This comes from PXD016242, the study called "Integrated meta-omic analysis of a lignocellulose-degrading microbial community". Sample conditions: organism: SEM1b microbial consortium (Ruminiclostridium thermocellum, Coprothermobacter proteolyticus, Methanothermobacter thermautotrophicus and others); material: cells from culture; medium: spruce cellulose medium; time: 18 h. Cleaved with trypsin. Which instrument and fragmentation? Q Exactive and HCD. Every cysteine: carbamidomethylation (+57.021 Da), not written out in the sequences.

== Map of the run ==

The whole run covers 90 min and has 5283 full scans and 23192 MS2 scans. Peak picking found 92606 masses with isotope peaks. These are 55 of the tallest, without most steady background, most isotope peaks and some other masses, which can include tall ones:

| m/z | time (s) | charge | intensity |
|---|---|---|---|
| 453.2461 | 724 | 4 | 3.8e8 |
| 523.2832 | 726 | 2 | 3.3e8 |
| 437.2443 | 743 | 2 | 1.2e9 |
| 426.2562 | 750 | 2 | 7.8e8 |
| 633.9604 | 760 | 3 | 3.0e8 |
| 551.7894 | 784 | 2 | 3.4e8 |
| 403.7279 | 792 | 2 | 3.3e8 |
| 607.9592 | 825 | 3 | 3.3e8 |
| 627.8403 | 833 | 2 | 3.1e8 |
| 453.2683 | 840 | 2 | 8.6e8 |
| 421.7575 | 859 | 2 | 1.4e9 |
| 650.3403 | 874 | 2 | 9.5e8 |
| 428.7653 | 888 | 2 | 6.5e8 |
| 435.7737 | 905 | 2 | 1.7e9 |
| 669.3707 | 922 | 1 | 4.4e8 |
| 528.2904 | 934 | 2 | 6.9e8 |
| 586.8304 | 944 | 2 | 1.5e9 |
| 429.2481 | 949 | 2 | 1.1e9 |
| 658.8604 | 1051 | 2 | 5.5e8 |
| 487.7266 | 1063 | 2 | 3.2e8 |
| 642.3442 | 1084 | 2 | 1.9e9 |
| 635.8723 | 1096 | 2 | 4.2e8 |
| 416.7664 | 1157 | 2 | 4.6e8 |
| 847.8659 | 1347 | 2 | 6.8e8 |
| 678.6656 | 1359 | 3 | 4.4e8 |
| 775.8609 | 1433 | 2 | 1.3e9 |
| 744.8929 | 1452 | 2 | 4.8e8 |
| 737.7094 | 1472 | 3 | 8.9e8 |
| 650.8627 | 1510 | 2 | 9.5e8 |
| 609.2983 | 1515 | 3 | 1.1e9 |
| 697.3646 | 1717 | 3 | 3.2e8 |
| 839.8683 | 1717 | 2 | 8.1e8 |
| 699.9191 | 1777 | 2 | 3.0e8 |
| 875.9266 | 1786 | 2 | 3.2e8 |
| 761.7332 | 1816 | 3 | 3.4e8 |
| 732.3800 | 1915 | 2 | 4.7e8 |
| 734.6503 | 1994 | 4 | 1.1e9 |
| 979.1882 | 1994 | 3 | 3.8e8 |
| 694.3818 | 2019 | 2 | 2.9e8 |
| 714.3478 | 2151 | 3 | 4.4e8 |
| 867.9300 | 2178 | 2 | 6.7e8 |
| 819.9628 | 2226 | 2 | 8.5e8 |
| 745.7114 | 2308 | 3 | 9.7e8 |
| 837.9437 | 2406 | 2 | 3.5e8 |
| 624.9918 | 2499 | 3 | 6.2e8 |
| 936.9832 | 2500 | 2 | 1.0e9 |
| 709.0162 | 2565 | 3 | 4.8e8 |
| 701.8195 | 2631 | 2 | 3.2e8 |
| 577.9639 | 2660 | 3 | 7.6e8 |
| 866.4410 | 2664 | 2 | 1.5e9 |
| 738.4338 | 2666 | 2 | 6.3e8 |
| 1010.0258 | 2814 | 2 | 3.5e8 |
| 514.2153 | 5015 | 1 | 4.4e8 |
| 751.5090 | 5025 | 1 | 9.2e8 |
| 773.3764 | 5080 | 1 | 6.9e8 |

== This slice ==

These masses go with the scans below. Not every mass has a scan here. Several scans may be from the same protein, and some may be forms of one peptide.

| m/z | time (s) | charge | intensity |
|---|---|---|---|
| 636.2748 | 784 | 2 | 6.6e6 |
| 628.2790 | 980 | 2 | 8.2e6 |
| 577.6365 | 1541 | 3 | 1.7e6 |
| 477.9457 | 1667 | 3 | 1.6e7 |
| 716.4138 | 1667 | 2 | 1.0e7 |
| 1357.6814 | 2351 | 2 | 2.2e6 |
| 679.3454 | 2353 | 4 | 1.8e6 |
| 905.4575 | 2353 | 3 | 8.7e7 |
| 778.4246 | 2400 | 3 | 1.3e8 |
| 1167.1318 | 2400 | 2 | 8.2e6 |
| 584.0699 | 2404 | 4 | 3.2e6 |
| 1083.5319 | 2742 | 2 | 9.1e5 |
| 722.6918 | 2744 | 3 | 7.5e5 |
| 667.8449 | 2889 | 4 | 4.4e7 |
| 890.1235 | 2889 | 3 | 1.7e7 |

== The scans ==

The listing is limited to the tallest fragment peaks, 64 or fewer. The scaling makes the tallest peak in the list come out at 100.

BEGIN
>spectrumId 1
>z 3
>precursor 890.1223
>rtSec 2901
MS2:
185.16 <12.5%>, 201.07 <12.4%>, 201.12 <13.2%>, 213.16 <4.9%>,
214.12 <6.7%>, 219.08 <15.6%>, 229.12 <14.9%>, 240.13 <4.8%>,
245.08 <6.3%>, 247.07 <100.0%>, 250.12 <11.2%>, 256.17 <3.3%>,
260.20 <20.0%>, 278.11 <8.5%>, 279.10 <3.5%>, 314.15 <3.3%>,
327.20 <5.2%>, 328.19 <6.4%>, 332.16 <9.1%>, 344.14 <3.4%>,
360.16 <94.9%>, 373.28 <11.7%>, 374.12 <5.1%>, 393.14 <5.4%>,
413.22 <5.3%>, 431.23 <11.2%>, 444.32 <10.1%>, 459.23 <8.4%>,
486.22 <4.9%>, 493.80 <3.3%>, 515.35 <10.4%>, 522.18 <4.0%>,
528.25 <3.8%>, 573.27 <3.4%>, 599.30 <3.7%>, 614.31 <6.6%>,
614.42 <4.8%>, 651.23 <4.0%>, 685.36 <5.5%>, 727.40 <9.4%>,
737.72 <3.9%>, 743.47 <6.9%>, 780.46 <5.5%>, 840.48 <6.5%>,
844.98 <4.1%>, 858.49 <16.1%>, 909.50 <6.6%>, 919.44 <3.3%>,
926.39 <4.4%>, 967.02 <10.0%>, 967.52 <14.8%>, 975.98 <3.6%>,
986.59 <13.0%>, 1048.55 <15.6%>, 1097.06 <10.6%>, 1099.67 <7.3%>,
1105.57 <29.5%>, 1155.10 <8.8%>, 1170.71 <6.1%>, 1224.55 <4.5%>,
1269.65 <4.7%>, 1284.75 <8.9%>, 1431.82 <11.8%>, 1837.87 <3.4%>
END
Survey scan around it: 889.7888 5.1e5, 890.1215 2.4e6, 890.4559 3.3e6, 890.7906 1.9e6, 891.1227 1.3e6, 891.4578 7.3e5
Proposed sequence: MDLVNYDEEKFNALKDEVAALIK, 99%
Fragment assignments: 185.16 internal-LV-CO, 201.12 internal-DL-CO, 213.16 internal-LV, 214.12 internal-VN, 219.08 a2, 229.12 internal-DL, 245.08 internal-DE, 247.07 b2, 250.12 internal-NY-CO, 256.17 internal-AAL, 260.20 y2, 278.11 internal-NY, 279.10 internal-YD, 327.20 internal-LVN, 328.19 internal-DLV, 332.16 a3, 344.14 internal-DEV, 360.16 b3, 373.28 y3, 374.12 internal-DEE, 393.14 internal-NYD, 431.23 a4, 444.32 y4, 459.23 b4, 493.80 y9^2, 515.35 y5, 522.18 internal-NYDE, 573.27 b5, 614.42 y6, 743.47 y7, 780.46 y14^2, 840.48 y8-H2O, 844.98 y15^2, 858.49 y8, 909.50 y16^2, 967.02 y17^2, 967.52 y17^2 13C, 986.59 y9, 1048.55 y18^2, 1097.06 y19-NH3^2, 1099.67 y10, 1105.57 y19^2, 1155.10 y20^2, 1170.71 y11, 1284.75 y12, 1431.82 y13

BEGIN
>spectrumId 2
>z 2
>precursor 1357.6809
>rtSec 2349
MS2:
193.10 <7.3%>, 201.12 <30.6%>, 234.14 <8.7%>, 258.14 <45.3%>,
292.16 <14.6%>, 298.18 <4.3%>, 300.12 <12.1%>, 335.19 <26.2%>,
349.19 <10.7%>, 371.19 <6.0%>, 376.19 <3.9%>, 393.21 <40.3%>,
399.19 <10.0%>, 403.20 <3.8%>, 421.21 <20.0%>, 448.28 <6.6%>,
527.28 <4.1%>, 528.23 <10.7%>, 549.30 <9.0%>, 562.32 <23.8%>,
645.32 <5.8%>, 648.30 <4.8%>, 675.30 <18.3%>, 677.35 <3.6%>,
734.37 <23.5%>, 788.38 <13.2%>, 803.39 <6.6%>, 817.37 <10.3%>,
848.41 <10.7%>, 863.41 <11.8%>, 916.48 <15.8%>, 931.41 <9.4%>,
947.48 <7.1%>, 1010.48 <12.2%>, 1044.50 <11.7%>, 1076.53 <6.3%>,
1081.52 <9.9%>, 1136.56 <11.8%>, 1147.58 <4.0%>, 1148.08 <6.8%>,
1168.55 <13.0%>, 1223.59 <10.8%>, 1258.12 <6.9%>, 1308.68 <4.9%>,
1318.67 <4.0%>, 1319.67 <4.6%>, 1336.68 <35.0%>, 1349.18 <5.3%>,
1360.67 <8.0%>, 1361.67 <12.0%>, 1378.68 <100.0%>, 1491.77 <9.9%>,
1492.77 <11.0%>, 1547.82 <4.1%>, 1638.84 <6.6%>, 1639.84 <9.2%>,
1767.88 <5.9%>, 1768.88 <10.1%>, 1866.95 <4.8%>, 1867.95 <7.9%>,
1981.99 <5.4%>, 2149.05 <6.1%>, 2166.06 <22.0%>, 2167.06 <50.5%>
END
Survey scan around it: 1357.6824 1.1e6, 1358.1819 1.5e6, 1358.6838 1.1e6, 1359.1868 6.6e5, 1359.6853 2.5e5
Proposed sequence: TVGYKPSDVEFIPLSAFEGDNITSK, 99%
Fragment assignments: 201.12 b2, 234.14 y2, 258.14 b3, 292.16 internal-YK, 298.18 internal-PLS, 300.12 internal-PSD, 335.19 y3, 349.19 internal-GYK, 376.19 internal-VEF, 393.21 a4, 399.19 internal-PSDV, 403.20 b4-H2O, 421.21 b4, 448.28 y4, 528.23 internal-PSDVE, 549.30 b5, 562.32 y5, 645.32 internal-PLSAFE, 675.30 internal-PSDVEF, 677.35 y6, 734.37 y7, 848.41 b8, 863.41 y8, 947.48 b9, 1010.48 y9, 1076.53 b10, 1081.52 y10, 1147.58 y21^2, 1148.08 y21^2 13C, 1168.55 y11, 1223.59 b11, 1308.68 a12, 1318.67 b12-H2O, 1319.67 b12-H2O 13C, 1336.68 b12, 1349.18 precursor-NH3^2, 1360.67 y13-H2O, 1361.67 y13-NH3, 1378.68 y13, 1491.77 y14, 1492.77 y14 13C, 1638.84 y15, 1639.84 y15 13C, 1767.88 y16, 1768.88 y16 13C, 1866.95 y17, 1867.95 y17 13C, 1981.99 y18, 2149.05 y20-NH3, 2166.06 y20, 2167.06 y20 13C

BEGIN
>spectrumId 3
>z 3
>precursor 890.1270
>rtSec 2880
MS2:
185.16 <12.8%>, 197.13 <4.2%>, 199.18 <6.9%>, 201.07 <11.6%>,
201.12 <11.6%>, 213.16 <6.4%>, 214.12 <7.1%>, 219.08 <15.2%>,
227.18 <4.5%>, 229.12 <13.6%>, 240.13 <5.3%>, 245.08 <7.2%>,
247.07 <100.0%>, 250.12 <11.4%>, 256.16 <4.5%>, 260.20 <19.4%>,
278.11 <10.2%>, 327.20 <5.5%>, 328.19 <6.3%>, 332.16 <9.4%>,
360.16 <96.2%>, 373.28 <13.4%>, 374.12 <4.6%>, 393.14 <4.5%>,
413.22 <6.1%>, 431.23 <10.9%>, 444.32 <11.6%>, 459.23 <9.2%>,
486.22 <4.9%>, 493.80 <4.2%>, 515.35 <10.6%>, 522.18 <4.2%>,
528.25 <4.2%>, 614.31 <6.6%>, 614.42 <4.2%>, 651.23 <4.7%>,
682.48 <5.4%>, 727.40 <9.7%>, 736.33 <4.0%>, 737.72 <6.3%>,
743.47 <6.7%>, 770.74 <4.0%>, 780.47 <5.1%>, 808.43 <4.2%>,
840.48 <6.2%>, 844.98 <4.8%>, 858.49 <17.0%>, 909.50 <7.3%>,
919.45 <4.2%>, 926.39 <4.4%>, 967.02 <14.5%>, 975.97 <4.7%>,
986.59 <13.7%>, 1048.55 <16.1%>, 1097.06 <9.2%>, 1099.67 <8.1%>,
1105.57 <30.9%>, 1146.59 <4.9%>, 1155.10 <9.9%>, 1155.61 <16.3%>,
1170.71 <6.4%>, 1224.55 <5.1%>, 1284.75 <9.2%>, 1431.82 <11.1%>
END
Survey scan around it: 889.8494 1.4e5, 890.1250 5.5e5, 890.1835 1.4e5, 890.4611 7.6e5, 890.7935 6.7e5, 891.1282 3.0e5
Same precursor as scan 1 and at about the same time. Recurring here: scan 1's y13, y14^2, y15^2, y16^2, y17^2, y18^2, y19^2 and y20^2.
Proposed sequence: MDLVNYDEEKFNALKDEVAALIK, 99%
Fragment assignments: 185.16 internal-LV-CO, 199.18 internal-LI-CO, 201.12 internal-DL-CO, 213.16 internal-LV, 214.12 internal-VN, 219.08 a2, 227.18 internal-LI, 229.12 internal-DL, 245.08 internal-DE, 247.07 b2, 250.12 internal-NY-CO, 256.16 internal-AAL, 260.20 y2, 278.11 internal-NY, 327.20 internal-LVN, 328.19 internal-DLV, 332.16 a3, 360.16 b3, 373.28 y3, 374.12 internal-DEE, 393.14 internal-NYD, 431.23 a4, 444.32 y4, 459.23 b4, 493.80 y9^2, 515.35 y5, 522.18 internal-NYDE, 614.42 y6, 736.33 b6, 743.47 y7, 780.47 y14^2, 840.48 y8-H2O, 844.98 y15^2, 858.49 y8, 909.50 y16^2, 967.02 y17^2, 986.59 y9, 1048.55 y18^2, 1097.06 y19-NH3^2, 1099.67 y10, 1105.57 y19^2, 1146.59 y20-NH3^2, 1155.10 y20^2, 1155.61 y20^2 13C, 1170.71 y11, 1284.75 y12, 1431.82 y13

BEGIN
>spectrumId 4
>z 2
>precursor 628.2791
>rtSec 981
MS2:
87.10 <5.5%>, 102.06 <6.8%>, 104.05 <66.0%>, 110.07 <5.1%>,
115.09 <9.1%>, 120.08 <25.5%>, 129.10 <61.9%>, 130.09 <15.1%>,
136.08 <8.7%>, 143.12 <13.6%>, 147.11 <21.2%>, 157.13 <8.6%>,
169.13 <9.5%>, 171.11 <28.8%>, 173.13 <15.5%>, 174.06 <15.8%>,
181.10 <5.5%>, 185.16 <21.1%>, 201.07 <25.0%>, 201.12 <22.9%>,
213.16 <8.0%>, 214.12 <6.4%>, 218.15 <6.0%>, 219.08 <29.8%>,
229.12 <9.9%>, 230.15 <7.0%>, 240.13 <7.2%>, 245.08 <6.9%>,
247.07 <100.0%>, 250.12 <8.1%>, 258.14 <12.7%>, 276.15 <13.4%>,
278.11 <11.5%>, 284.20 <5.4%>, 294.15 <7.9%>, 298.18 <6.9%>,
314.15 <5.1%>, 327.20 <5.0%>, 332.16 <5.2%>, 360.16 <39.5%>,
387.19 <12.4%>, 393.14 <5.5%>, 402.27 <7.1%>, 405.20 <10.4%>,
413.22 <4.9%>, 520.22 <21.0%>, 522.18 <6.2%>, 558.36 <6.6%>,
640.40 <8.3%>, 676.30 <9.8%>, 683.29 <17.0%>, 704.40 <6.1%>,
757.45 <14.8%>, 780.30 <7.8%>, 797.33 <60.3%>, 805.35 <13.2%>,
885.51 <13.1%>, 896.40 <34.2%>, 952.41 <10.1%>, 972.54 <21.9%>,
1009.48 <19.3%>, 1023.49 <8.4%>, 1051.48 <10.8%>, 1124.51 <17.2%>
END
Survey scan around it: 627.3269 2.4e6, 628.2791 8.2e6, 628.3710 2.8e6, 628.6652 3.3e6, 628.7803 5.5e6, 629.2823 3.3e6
Proposed sequence: MDLVNYDEEK, 99%
Fragment assignments: 102.06 immonium E, 104.05 immonium M, 129.10 y1-H2O, 130.09 y1-NH3, 136.08 immonium Y, 147.11 y1, 185.16 internal-LV-CO, 201.12 internal-DL-CO, 213.16 internal-LV, 214.12 internal-VN, 219.08 a2, 229.12 internal-DL, 245.08 internal-DE, 247.07 b2, 250.12 internal-NY-CO, 258.14 y2-H2O, 276.15 y2, 278.11 internal-NY, 327.20 internal-LVN, 332.16 a3, 360.16 b3, 387.19 y3-H2O, 393.14 internal-NYD, 405.20 y3, 520.22 y4, 522.18 internal-NYDE, 683.29 y5, 780.30 y6-NH3, 797.33 y6, 896.40 y7, 1009.48 y8, 1124.51 y9
Likely interfering peptide: RQEFDEFVKPTVIM(ox)K, charge 3, m/z 628.33; its peaks: 294.15 y2, 676.30 b5, 704.40 y6, 805.35 b6, 952.41 b7, 1051.48 b8

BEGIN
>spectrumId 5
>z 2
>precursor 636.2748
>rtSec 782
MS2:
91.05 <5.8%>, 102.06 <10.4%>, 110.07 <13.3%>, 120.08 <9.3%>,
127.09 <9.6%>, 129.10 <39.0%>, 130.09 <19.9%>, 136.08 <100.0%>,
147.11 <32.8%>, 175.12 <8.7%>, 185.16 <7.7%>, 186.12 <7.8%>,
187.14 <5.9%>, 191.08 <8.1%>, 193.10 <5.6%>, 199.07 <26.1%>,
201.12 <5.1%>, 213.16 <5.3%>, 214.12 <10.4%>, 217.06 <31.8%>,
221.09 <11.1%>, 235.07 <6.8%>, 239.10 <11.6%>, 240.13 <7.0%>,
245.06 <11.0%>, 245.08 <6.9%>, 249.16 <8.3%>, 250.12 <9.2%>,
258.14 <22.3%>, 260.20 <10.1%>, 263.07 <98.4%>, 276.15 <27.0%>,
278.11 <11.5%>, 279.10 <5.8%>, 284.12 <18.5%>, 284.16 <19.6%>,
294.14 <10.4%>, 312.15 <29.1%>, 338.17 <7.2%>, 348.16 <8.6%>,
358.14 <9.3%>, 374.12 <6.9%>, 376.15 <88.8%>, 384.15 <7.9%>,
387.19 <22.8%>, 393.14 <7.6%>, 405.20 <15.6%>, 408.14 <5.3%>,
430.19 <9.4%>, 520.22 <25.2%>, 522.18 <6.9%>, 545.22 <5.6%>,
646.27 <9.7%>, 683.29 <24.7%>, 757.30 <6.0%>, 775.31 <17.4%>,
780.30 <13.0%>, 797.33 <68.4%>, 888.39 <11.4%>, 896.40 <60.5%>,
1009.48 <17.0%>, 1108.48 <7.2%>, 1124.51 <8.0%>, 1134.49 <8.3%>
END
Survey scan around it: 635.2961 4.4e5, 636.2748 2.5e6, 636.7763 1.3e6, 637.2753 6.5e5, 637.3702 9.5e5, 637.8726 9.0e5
Against scan 4, the neutral mass is about 15.99 Da heavier. Shared peaks include scan 4's y2, y3, y4, y5, y6, y7, y8 and y9. Shifted by that mass: that scan's b2 to 263.07, b3 to 376.15.
Proposed sequence: M(ox)DLVNYDEEK, 99%
Fragment assignments: 102.06 immonium E, 129.10 y1-H2O, 130.09 y1-NH3, 136.08 immonium Y, 147.11 y1, 185.16 internal-LV-CO, 186.12 internal-VN-CO, 199.07 b2-CH4SO, 213.16 internal-LV, 214.12 internal-VN, 235.07 a2, 245.06 b2-H2O, 245.08 internal-DE, 250.12 internal-NY-CO, 258.14 y2-H2O, 263.07 b2, 276.15 y2, 278.11 internal-NY, 279.10 internal-YD, 312.15 b3-CH4SO, 348.16 a3, 358.14 b3-H2O, 374.12 internal-DEE, 376.15 b3, 387.19 y3-H2O, 393.14 internal-NYD, 405.20 y3, 408.14 internal-YDE, 520.22 y4, 522.18 internal-NYDE, 683.29 y5, 780.30 y6-NH3, 797.33 y6, 896.40 y7, 1009.48 y8, 1124.51 y9

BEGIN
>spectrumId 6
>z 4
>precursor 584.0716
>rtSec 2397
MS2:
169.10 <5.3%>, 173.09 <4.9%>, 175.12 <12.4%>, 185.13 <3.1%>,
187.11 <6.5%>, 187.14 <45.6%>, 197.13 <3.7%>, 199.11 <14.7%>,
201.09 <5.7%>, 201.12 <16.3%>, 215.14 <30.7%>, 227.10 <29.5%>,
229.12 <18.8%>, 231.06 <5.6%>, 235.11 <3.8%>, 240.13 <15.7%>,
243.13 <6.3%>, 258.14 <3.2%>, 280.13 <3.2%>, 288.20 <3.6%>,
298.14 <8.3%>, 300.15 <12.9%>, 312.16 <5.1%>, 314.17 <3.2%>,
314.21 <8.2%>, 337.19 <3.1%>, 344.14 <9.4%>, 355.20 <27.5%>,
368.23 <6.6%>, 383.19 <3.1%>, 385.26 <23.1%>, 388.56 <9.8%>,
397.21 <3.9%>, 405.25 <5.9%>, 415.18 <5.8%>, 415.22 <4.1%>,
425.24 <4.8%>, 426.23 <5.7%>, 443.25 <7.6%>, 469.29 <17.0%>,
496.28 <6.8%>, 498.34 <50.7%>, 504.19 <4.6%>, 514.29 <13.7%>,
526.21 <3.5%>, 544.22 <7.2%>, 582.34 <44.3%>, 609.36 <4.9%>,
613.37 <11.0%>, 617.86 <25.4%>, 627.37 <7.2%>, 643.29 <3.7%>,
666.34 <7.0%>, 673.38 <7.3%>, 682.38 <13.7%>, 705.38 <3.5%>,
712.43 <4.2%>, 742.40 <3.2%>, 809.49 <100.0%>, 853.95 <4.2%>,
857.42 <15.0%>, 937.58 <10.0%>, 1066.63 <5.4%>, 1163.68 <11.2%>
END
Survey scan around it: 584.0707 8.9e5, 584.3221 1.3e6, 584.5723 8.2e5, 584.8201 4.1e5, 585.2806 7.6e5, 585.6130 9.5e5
Proposed sequence: TLVEALDDLEAPEKPVDLPLR, 99%
Fragment assignments: 169.10 internal-AP, 173.09 internal-EA-CO, 175.12 y1, 185.13 internal-AL, 187.14 a2, 197.13 b2-H2O, 199.11 internal-PE-CO, 201.09 internal-EA, 201.12 internal-VE-CO, 215.14 b2, 227.10 internal-PE, 229.12 internal-VE, 231.06 internal-DD, 240.13 internal-EK-H2O, 243.13 internal-LE, 258.14 internal-EK, 280.13 internal-EAP-H2O, 288.20 y2, 298.14 internal-EAP, 300.15 internal-VEA, 312.16 internal-PVD, 314.17 internal-EAL, 314.21 b3, 337.19 internal-PEK-H2O, 344.14 internal-LDD, 355.20 internal-PEK, 368.23 y3-NH3, 385.26 y3, 388.56 y10^3, 405.25 y7^2, 415.18 internal-ALDD, 425.24 b4-H2O, 426.23 internal-APEK, 443.25 b4, 469.29 y8^2, 496.28 b5-H2O, 498.34 y4, 514.29 b5, 582.34 y10^2, 609.36 b6-H2O, 613.37 y5, 617.86 y11^2, 627.37 b6, 666.34 internal-PEKPVD, 673.38 y12-H2O^2, 682.38 y12^2, 712.43 y6, 742.40 b7, 809.49 y7, 853.95 y15^2, 857.42 b8, 937.58 y8, 1066.63 y9, 1163.68 y10

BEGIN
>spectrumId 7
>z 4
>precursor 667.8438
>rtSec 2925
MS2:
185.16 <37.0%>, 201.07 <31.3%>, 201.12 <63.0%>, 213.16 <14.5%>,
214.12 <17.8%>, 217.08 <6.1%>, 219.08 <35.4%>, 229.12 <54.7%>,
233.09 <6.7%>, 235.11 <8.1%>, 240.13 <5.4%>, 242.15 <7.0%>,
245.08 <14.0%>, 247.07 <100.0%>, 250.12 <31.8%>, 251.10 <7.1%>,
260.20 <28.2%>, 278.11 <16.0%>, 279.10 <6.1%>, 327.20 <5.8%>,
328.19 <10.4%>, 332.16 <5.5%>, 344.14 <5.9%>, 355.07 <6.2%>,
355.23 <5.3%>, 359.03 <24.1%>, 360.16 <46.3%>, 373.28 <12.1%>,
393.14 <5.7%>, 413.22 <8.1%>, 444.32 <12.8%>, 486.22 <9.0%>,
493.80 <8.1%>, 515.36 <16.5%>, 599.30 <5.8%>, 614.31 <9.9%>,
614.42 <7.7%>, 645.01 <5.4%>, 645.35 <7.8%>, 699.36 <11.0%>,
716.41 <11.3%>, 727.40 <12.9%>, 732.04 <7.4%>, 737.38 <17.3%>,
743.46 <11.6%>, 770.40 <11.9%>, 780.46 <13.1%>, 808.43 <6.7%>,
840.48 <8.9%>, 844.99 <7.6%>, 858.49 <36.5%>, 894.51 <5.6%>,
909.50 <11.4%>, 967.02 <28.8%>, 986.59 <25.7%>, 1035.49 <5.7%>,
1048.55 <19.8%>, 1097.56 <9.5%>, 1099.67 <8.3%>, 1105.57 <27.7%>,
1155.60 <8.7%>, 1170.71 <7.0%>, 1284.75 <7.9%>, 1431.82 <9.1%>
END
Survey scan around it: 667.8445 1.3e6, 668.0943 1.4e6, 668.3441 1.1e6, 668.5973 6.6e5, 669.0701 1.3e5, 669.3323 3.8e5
The same neutral mass as scan 1, in a different charge state and at about the same time. Shared peaks include that scan's y12, y13, y14^2, y15^2, y16^2, y17^2, y18^2 and y19^2.
Proposed sequence: MDLVNYDEEKFNALKDEVAALIK, 99%
Fragment assignments: 185.16 internal-LV-CO, 201.12 internal-DL-CO, 213.16 internal-LV, 214.12 internal-VN, 217.08 internal-DE-CO, 219.08 a2, 229.12 internal-DL, 242.15 internal-VAA, 245.08 internal-DE, 247.07 b2, 250.12 internal-NY-CO, 251.10 internal-YD-CO, 260.20 y2, 278.11 internal-NY, 279.10 internal-YD, 327.20 internal-LVN, 328.19 internal-DLV, 332.16 a3, 344.14 internal-DEV, 355.23 internal-VAAL, 360.16 b3, 373.28 y3, 393.14 internal-NYD, 444.32 y4, 493.80 y9^2, 515.36 y5, 614.42 y6, 645.01 y17^3, 645.35 y17^3 13C, 699.36 y18^3, 716.41 y13^2, 737.38 y19^3, 743.46 y7, 770.40 y20^3, 780.46 y14^2, 840.48 y8-H2O, 844.99 y15^2, 858.49 y8, 909.50 y16^2, 967.02 y17^2, 986.59 y9, 1048.55 y18^2, 1099.67 y10, 1105.57 y19^2, 1170.71 y11, 1284.75 y12, 1431.82 y13

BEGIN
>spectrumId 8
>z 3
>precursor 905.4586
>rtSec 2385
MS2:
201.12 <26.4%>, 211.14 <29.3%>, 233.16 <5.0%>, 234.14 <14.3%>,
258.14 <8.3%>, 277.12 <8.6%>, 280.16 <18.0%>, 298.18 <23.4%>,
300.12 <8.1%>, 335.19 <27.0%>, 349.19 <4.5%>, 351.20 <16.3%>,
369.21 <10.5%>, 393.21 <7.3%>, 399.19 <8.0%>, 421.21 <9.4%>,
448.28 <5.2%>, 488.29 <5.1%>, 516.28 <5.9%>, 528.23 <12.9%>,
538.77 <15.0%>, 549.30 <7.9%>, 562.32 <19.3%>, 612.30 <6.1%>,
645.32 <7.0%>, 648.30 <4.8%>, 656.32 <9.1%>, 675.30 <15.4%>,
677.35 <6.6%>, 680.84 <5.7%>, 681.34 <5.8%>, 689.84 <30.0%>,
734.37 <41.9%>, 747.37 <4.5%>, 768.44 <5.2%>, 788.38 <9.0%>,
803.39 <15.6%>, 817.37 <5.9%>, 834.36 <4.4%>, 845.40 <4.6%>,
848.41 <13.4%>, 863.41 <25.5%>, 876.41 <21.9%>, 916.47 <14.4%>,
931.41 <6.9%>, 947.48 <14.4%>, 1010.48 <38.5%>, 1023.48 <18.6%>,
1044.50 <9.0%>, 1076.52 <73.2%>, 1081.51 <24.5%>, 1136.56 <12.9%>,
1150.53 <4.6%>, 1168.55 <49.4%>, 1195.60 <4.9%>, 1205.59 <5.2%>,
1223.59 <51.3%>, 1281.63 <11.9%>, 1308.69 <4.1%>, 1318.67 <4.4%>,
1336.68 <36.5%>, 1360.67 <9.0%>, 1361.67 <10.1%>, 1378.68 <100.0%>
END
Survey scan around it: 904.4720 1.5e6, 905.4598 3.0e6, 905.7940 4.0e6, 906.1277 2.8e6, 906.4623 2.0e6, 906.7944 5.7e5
The same neutral mass as scan 2, at another charge. The peaks in common include scan 2's y5, y6, y7, y8, y9, y10, y11 and y13.
Proposed sequence: TVGYKPSDVEFIPLSAFEGDNITSK, 99%
Fragment assignments: 201.12 b2, 211.14 internal-IP, 234.14 y2, 258.14 b3, 277.12 internal-EF, 280.16 internal-PLS-H2O, 298.18 internal-PLS, 300.12 internal-PSD, 335.19 y3, 349.19 internal-GYK, 369.21 internal-PLSA, 393.21 a4, 399.19 internal-PSDV, 421.21 b4, 448.28 y4, 516.28 internal-PLSAF, 528.23 internal-PSDVE, 538.77 b10^2, 549.30 b5, 562.32 y5, 612.30 b11^2, 645.32 internal-PLSAFE, 675.30 internal-PSDVEF, 677.35 y6, 680.84 y13-H2O^2, 681.34 y13-H2O^2 13C, 689.84 y13^2, 734.37 y7, 845.40 y8-H2O, 848.41 b8, 863.41 y8, 947.48 b9, 1010.48 y9, 1076.52 b10, 1081.51 y10, 1150.53 y11-H2O, 1168.55 y11, 1195.60 a11, 1205.59 b11-H2O, 1223.59 b11, 1281.63 y12, 1308.69 a12, 1318.67 b12-H2O, 1336.68 b12, 1360.67 y13-H2O, 1361.67 y13-H2O 13C, 1378.68 y13

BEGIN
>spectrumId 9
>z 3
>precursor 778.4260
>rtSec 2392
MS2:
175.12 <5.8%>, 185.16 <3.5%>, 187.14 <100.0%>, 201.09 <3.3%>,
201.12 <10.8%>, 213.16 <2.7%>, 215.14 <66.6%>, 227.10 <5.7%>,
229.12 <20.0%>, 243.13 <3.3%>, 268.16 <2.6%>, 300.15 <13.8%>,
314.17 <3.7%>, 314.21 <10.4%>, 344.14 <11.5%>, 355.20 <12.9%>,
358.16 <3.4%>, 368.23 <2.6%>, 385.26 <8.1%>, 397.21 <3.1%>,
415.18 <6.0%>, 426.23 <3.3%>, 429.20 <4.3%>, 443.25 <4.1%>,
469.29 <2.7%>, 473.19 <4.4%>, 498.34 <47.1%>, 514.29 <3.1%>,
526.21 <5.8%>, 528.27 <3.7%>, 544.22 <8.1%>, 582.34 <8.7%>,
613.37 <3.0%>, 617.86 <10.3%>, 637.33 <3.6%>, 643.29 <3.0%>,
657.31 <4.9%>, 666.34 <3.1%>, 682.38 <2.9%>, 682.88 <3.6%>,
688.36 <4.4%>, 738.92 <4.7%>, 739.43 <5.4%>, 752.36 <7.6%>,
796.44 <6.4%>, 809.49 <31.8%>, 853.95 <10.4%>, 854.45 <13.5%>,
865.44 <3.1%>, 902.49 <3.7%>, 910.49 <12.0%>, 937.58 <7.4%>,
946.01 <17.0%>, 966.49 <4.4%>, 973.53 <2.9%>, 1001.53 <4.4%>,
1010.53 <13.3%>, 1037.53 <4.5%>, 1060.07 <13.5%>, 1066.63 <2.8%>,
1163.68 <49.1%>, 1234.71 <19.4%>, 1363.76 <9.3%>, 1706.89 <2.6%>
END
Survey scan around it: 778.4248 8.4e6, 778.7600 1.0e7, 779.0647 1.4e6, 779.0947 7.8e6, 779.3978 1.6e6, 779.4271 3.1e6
The same neutral mass as scan 6, at another charge and at about the same time. Shared peaks include that scan's y8, y8^2, y9, y10, y10^2, y11^2, y12^2 and y15^2.
Proposed sequence: TLVEALDDLEAPEKPVDLPLR, 99%
Fragment assignments: 175.12 y1, 185.16 internal-LV-CO, 187.14 a2, 201.09 internal-EA, 201.12 internal-VE-CO, 213.16 internal-LV, 215.14 b2, 227.10 internal-PE, 229.12 internal-VE, 243.13 internal-LE, 300.15 internal-VEA, 314.17 internal-EAL, 314.21 b3, 344.14 internal-LDD, 355.20 internal-PEK, 358.16 internal-DLE, 368.23 y3-NH3, 385.26 y3, 415.18 internal-ALDD, 426.23 internal-APEK, 429.20 internal-EALD, 443.25 b4, 469.29 y8^2, 473.19 internal-DDLE, 498.34 y4, 514.29 b5, 582.34 y10^2, 613.37 y5, 617.86 y11^2, 666.34 internal-PEKPVD, 682.38 y12^2, 682.88 y12^2 13C, 738.92 y13^2, 739.43 y13^2 13C, 796.44 y14^2, 809.49 y7, 853.95 y15^2, 854.45 y15^2 13C, 910.49 y16^2, 937.58 y8, 946.01 y17^2, 966.49 b18-NH3^2, 1001.53 y18-H2O^2, 1010.53 y18^2, 1060.07 y19^2, 1066.63 y9, 1163.68 y10, 1234.71 y11, 1363.76 y12, 1706.89 y15
Likely interfering peptide: GGTNPM(ox)QVGLGLGVATIDTLM(ox)TR, charge 3, m/z 778.73; its peaks: 637.33 y5, 752.36 y6, 865.44 y7, 1037.53 y9

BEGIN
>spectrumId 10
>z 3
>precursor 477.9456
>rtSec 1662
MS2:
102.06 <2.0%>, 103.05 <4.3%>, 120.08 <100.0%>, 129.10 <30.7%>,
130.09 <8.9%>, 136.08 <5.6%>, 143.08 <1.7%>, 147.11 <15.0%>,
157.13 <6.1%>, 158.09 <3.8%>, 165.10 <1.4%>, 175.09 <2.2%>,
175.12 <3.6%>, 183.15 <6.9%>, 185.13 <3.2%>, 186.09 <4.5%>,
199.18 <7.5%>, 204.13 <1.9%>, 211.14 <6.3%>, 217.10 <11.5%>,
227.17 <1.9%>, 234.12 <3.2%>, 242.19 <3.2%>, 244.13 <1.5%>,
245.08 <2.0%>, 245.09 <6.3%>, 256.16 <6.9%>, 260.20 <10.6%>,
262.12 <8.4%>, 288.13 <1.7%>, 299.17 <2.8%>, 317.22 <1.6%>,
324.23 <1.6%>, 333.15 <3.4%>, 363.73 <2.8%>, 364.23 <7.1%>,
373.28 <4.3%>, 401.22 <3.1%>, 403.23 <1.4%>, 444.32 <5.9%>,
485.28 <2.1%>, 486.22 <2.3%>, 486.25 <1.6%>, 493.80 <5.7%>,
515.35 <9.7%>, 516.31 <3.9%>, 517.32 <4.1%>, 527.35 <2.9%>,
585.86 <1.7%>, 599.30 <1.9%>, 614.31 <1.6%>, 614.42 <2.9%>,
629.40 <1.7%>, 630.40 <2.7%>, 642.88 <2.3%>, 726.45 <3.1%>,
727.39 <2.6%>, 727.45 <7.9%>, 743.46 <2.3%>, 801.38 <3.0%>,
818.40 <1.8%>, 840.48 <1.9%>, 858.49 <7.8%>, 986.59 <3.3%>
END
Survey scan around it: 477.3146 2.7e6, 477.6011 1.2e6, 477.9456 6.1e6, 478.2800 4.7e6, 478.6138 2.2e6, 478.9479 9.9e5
Against scan 1, the neutral mass is about 1236.53 Da lighter. Recurring here: that scan's y3, y4, y5, y6, y7, y8, y9 and y9^2.
Proposed sequence: FNALKDEVAALIK, 99%
Fragment assignments: 102.06 immonium E, 120.08 immonium F, 129.10 y1-H2O, 130.09 y1-NH3, 143.08 internal-AA, 147.11 y1, 157.13 internal-AL-CO, 158.09 internal-NA-CO, 185.13 internal-AL, 186.09 internal-NA, 234.12 a2, 242.19 y2-H2O, 244.13 internal-KD, 245.08 internal-DE, 245.09 b2-NH3, 256.16 internal-AAL, 260.20 y2, 262.12 b2, 299.17 internal-NAL, 333.15 b3, 373.28 y3, 444.32 y4, 485.28 y9-NH3^2, 486.25 internal-LKDE, 493.80 y9^2, 515.35 y5, 585.86 y11^2, 614.42 y6, 642.88 y12^2, 743.46 y7, 801.38 b7-NH3, 818.40 b7, 840.48 y8-H2O, 858.49 y8, 986.59 y9
Likely interfering peptide: LIPLLVER, charge 2, m/z 476.81; its peaks: 175.12 y1, 227.17 b2, 324.23 b3, 403.23 y3, 516.31 y4, 629.40 y5, 726.45 y6

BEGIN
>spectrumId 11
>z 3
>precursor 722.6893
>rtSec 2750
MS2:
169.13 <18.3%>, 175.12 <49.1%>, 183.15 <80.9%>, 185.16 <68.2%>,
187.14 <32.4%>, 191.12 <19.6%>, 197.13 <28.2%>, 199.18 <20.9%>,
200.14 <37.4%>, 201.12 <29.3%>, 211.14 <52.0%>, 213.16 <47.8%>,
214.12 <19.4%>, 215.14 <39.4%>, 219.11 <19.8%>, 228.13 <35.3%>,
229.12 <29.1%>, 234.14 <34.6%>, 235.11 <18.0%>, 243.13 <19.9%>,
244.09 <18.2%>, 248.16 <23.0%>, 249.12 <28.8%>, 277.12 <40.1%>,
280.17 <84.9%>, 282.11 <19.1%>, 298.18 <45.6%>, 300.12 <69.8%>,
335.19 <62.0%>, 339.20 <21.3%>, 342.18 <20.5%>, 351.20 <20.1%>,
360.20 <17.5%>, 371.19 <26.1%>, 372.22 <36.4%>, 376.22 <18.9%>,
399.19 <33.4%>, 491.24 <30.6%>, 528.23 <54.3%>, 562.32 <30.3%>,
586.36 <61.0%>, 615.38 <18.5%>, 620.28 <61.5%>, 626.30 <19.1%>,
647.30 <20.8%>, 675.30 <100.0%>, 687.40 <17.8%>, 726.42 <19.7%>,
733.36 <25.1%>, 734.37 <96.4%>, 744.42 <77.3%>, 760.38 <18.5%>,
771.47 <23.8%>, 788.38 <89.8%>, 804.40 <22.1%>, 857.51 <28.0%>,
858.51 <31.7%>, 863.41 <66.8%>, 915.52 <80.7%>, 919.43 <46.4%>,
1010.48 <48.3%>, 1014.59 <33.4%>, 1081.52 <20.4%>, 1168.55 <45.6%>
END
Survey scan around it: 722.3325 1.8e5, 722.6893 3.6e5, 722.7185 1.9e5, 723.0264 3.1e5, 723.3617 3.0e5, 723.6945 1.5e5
Compared with scan 2, the neutral mass is about 548.30 Da lighter. The peaks in common include that scan's y2, y3, y5, y7, y8, y9, y10 and y11. Shifted by that mass: that scan's b8 to 300.12 (b3 here), b9 to 399.19 (b4 here), b10 to 528.23 (b5 here), b11 to 675.30 (b6 here), b12 to 788.38 (b7 here).
Proposed sequence: PSDVEFIPLSAFEGDNITSK, 99%
Fragment assignments: 234.14 y2, 280.17 internal-PLS-H2O, 282.11 b3-H2O, 298.18 internal-PLS, 300.12 b3, 335.19 y3, 371.19 a4, 399.19 b4, 528.23 b5, 562.32 y5, 647.30 a6, 675.30 b6, 734.37 y7, 760.38 a7, 788.38 b7, 863.41 y8, 1010.48 y9, 1081.52 y10, 1168.55 y11

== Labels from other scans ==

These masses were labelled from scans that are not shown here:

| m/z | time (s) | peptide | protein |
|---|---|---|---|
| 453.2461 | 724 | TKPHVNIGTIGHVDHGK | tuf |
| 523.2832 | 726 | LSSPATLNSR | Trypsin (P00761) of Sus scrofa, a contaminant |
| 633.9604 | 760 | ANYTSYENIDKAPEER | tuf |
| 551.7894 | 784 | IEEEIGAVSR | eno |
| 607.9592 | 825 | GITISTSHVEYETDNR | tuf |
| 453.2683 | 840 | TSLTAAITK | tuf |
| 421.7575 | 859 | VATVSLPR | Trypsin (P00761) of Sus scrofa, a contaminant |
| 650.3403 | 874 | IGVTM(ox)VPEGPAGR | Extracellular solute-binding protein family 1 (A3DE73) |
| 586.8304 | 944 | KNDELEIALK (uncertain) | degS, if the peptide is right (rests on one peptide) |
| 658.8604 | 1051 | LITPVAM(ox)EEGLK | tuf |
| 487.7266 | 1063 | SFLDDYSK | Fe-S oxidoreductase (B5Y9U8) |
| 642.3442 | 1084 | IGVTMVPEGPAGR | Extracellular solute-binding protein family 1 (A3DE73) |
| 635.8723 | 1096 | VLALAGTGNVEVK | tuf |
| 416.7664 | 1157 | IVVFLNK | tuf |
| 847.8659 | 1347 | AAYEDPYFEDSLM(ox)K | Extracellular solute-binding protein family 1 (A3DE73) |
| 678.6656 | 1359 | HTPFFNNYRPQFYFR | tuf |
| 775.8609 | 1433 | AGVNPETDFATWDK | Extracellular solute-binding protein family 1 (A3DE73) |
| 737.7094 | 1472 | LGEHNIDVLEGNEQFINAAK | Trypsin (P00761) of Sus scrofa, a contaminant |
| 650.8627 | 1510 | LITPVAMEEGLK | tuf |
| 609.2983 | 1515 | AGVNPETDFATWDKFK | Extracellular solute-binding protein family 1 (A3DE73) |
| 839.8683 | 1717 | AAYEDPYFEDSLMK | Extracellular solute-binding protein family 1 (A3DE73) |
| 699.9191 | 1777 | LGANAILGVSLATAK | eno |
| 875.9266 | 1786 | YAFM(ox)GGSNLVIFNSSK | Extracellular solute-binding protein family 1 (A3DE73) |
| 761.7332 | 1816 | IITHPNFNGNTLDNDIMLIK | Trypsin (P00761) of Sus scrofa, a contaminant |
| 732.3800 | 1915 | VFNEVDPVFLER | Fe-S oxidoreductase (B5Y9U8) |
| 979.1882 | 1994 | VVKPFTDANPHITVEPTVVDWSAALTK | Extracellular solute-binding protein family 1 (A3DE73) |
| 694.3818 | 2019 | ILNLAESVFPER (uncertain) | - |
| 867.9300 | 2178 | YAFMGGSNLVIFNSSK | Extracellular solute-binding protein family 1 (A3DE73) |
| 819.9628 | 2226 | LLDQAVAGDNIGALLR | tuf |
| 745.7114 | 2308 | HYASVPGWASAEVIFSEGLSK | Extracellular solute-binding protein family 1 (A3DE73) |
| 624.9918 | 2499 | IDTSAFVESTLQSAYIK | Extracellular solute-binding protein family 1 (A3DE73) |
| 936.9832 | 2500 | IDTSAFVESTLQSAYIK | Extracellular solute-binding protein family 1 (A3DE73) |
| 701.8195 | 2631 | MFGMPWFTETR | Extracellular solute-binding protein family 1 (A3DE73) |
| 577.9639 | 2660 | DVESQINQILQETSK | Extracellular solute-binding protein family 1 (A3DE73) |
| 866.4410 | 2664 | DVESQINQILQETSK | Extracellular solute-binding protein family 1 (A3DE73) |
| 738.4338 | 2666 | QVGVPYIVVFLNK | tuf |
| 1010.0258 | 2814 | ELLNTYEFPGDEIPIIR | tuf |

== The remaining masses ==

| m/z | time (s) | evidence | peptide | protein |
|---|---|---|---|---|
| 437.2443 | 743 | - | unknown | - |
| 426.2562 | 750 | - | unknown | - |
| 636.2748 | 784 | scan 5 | M(ox)DLVNYDEEK | tuf |
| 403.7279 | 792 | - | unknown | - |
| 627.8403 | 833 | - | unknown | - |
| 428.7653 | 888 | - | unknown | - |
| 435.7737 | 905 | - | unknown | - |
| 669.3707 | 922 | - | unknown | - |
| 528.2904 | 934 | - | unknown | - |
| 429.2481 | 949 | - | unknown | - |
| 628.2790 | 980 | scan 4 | MDLVNYDEEK | tuf |
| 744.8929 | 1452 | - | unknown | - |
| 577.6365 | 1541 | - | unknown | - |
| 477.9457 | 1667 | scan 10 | FNALKDEVAALIK | tuf |
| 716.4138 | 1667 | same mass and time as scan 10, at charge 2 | FNALKDEVAALIK | tuf |
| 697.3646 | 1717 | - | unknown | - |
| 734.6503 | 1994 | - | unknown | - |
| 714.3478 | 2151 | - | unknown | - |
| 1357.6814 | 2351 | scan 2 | TVGYKPSDVEFIPLSAFEGDNITSK | tuf |
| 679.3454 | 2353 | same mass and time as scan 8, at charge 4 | TVGYKPSDVEFIPLSAFEGDNITSK | tuf |
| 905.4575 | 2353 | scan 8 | TVGYKPSDVEFIPLSAFEGDNITSK | tuf |
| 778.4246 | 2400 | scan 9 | TLVEALDDLEAPEKPVDLPLR | tuf |
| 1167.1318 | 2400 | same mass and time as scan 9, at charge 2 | TLVEALDDLEAPEKPVDLPLR | tuf |
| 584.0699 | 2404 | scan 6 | TLVEALDDLEAPEKPVDLPLR | tuf |
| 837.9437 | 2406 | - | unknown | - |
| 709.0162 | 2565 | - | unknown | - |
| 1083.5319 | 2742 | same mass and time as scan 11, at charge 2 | PSDVEFIPLSAFEGDNITSK | tuf |
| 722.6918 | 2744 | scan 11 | PSDVEFIPLSAFEGDNITSK | tuf |
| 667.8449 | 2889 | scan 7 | MDLVNYDEEKFNALKDEVAALIK | tuf |
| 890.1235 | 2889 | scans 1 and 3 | MDLVNYDEEKFNALKDEVAALIK | tuf |
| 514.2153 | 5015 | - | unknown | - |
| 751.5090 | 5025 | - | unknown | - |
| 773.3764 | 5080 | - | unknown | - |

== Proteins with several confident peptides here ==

- Scans 1, 2, 3, 4, 5, 6, 7, 8, 9, 10 and 11: 6 peptides of Elongation factor 1-alpha (tuf, O27132, Methanothermobacter thermautotrophicus). These scans cover residues 138-185 and 196-216 of its 413 residues.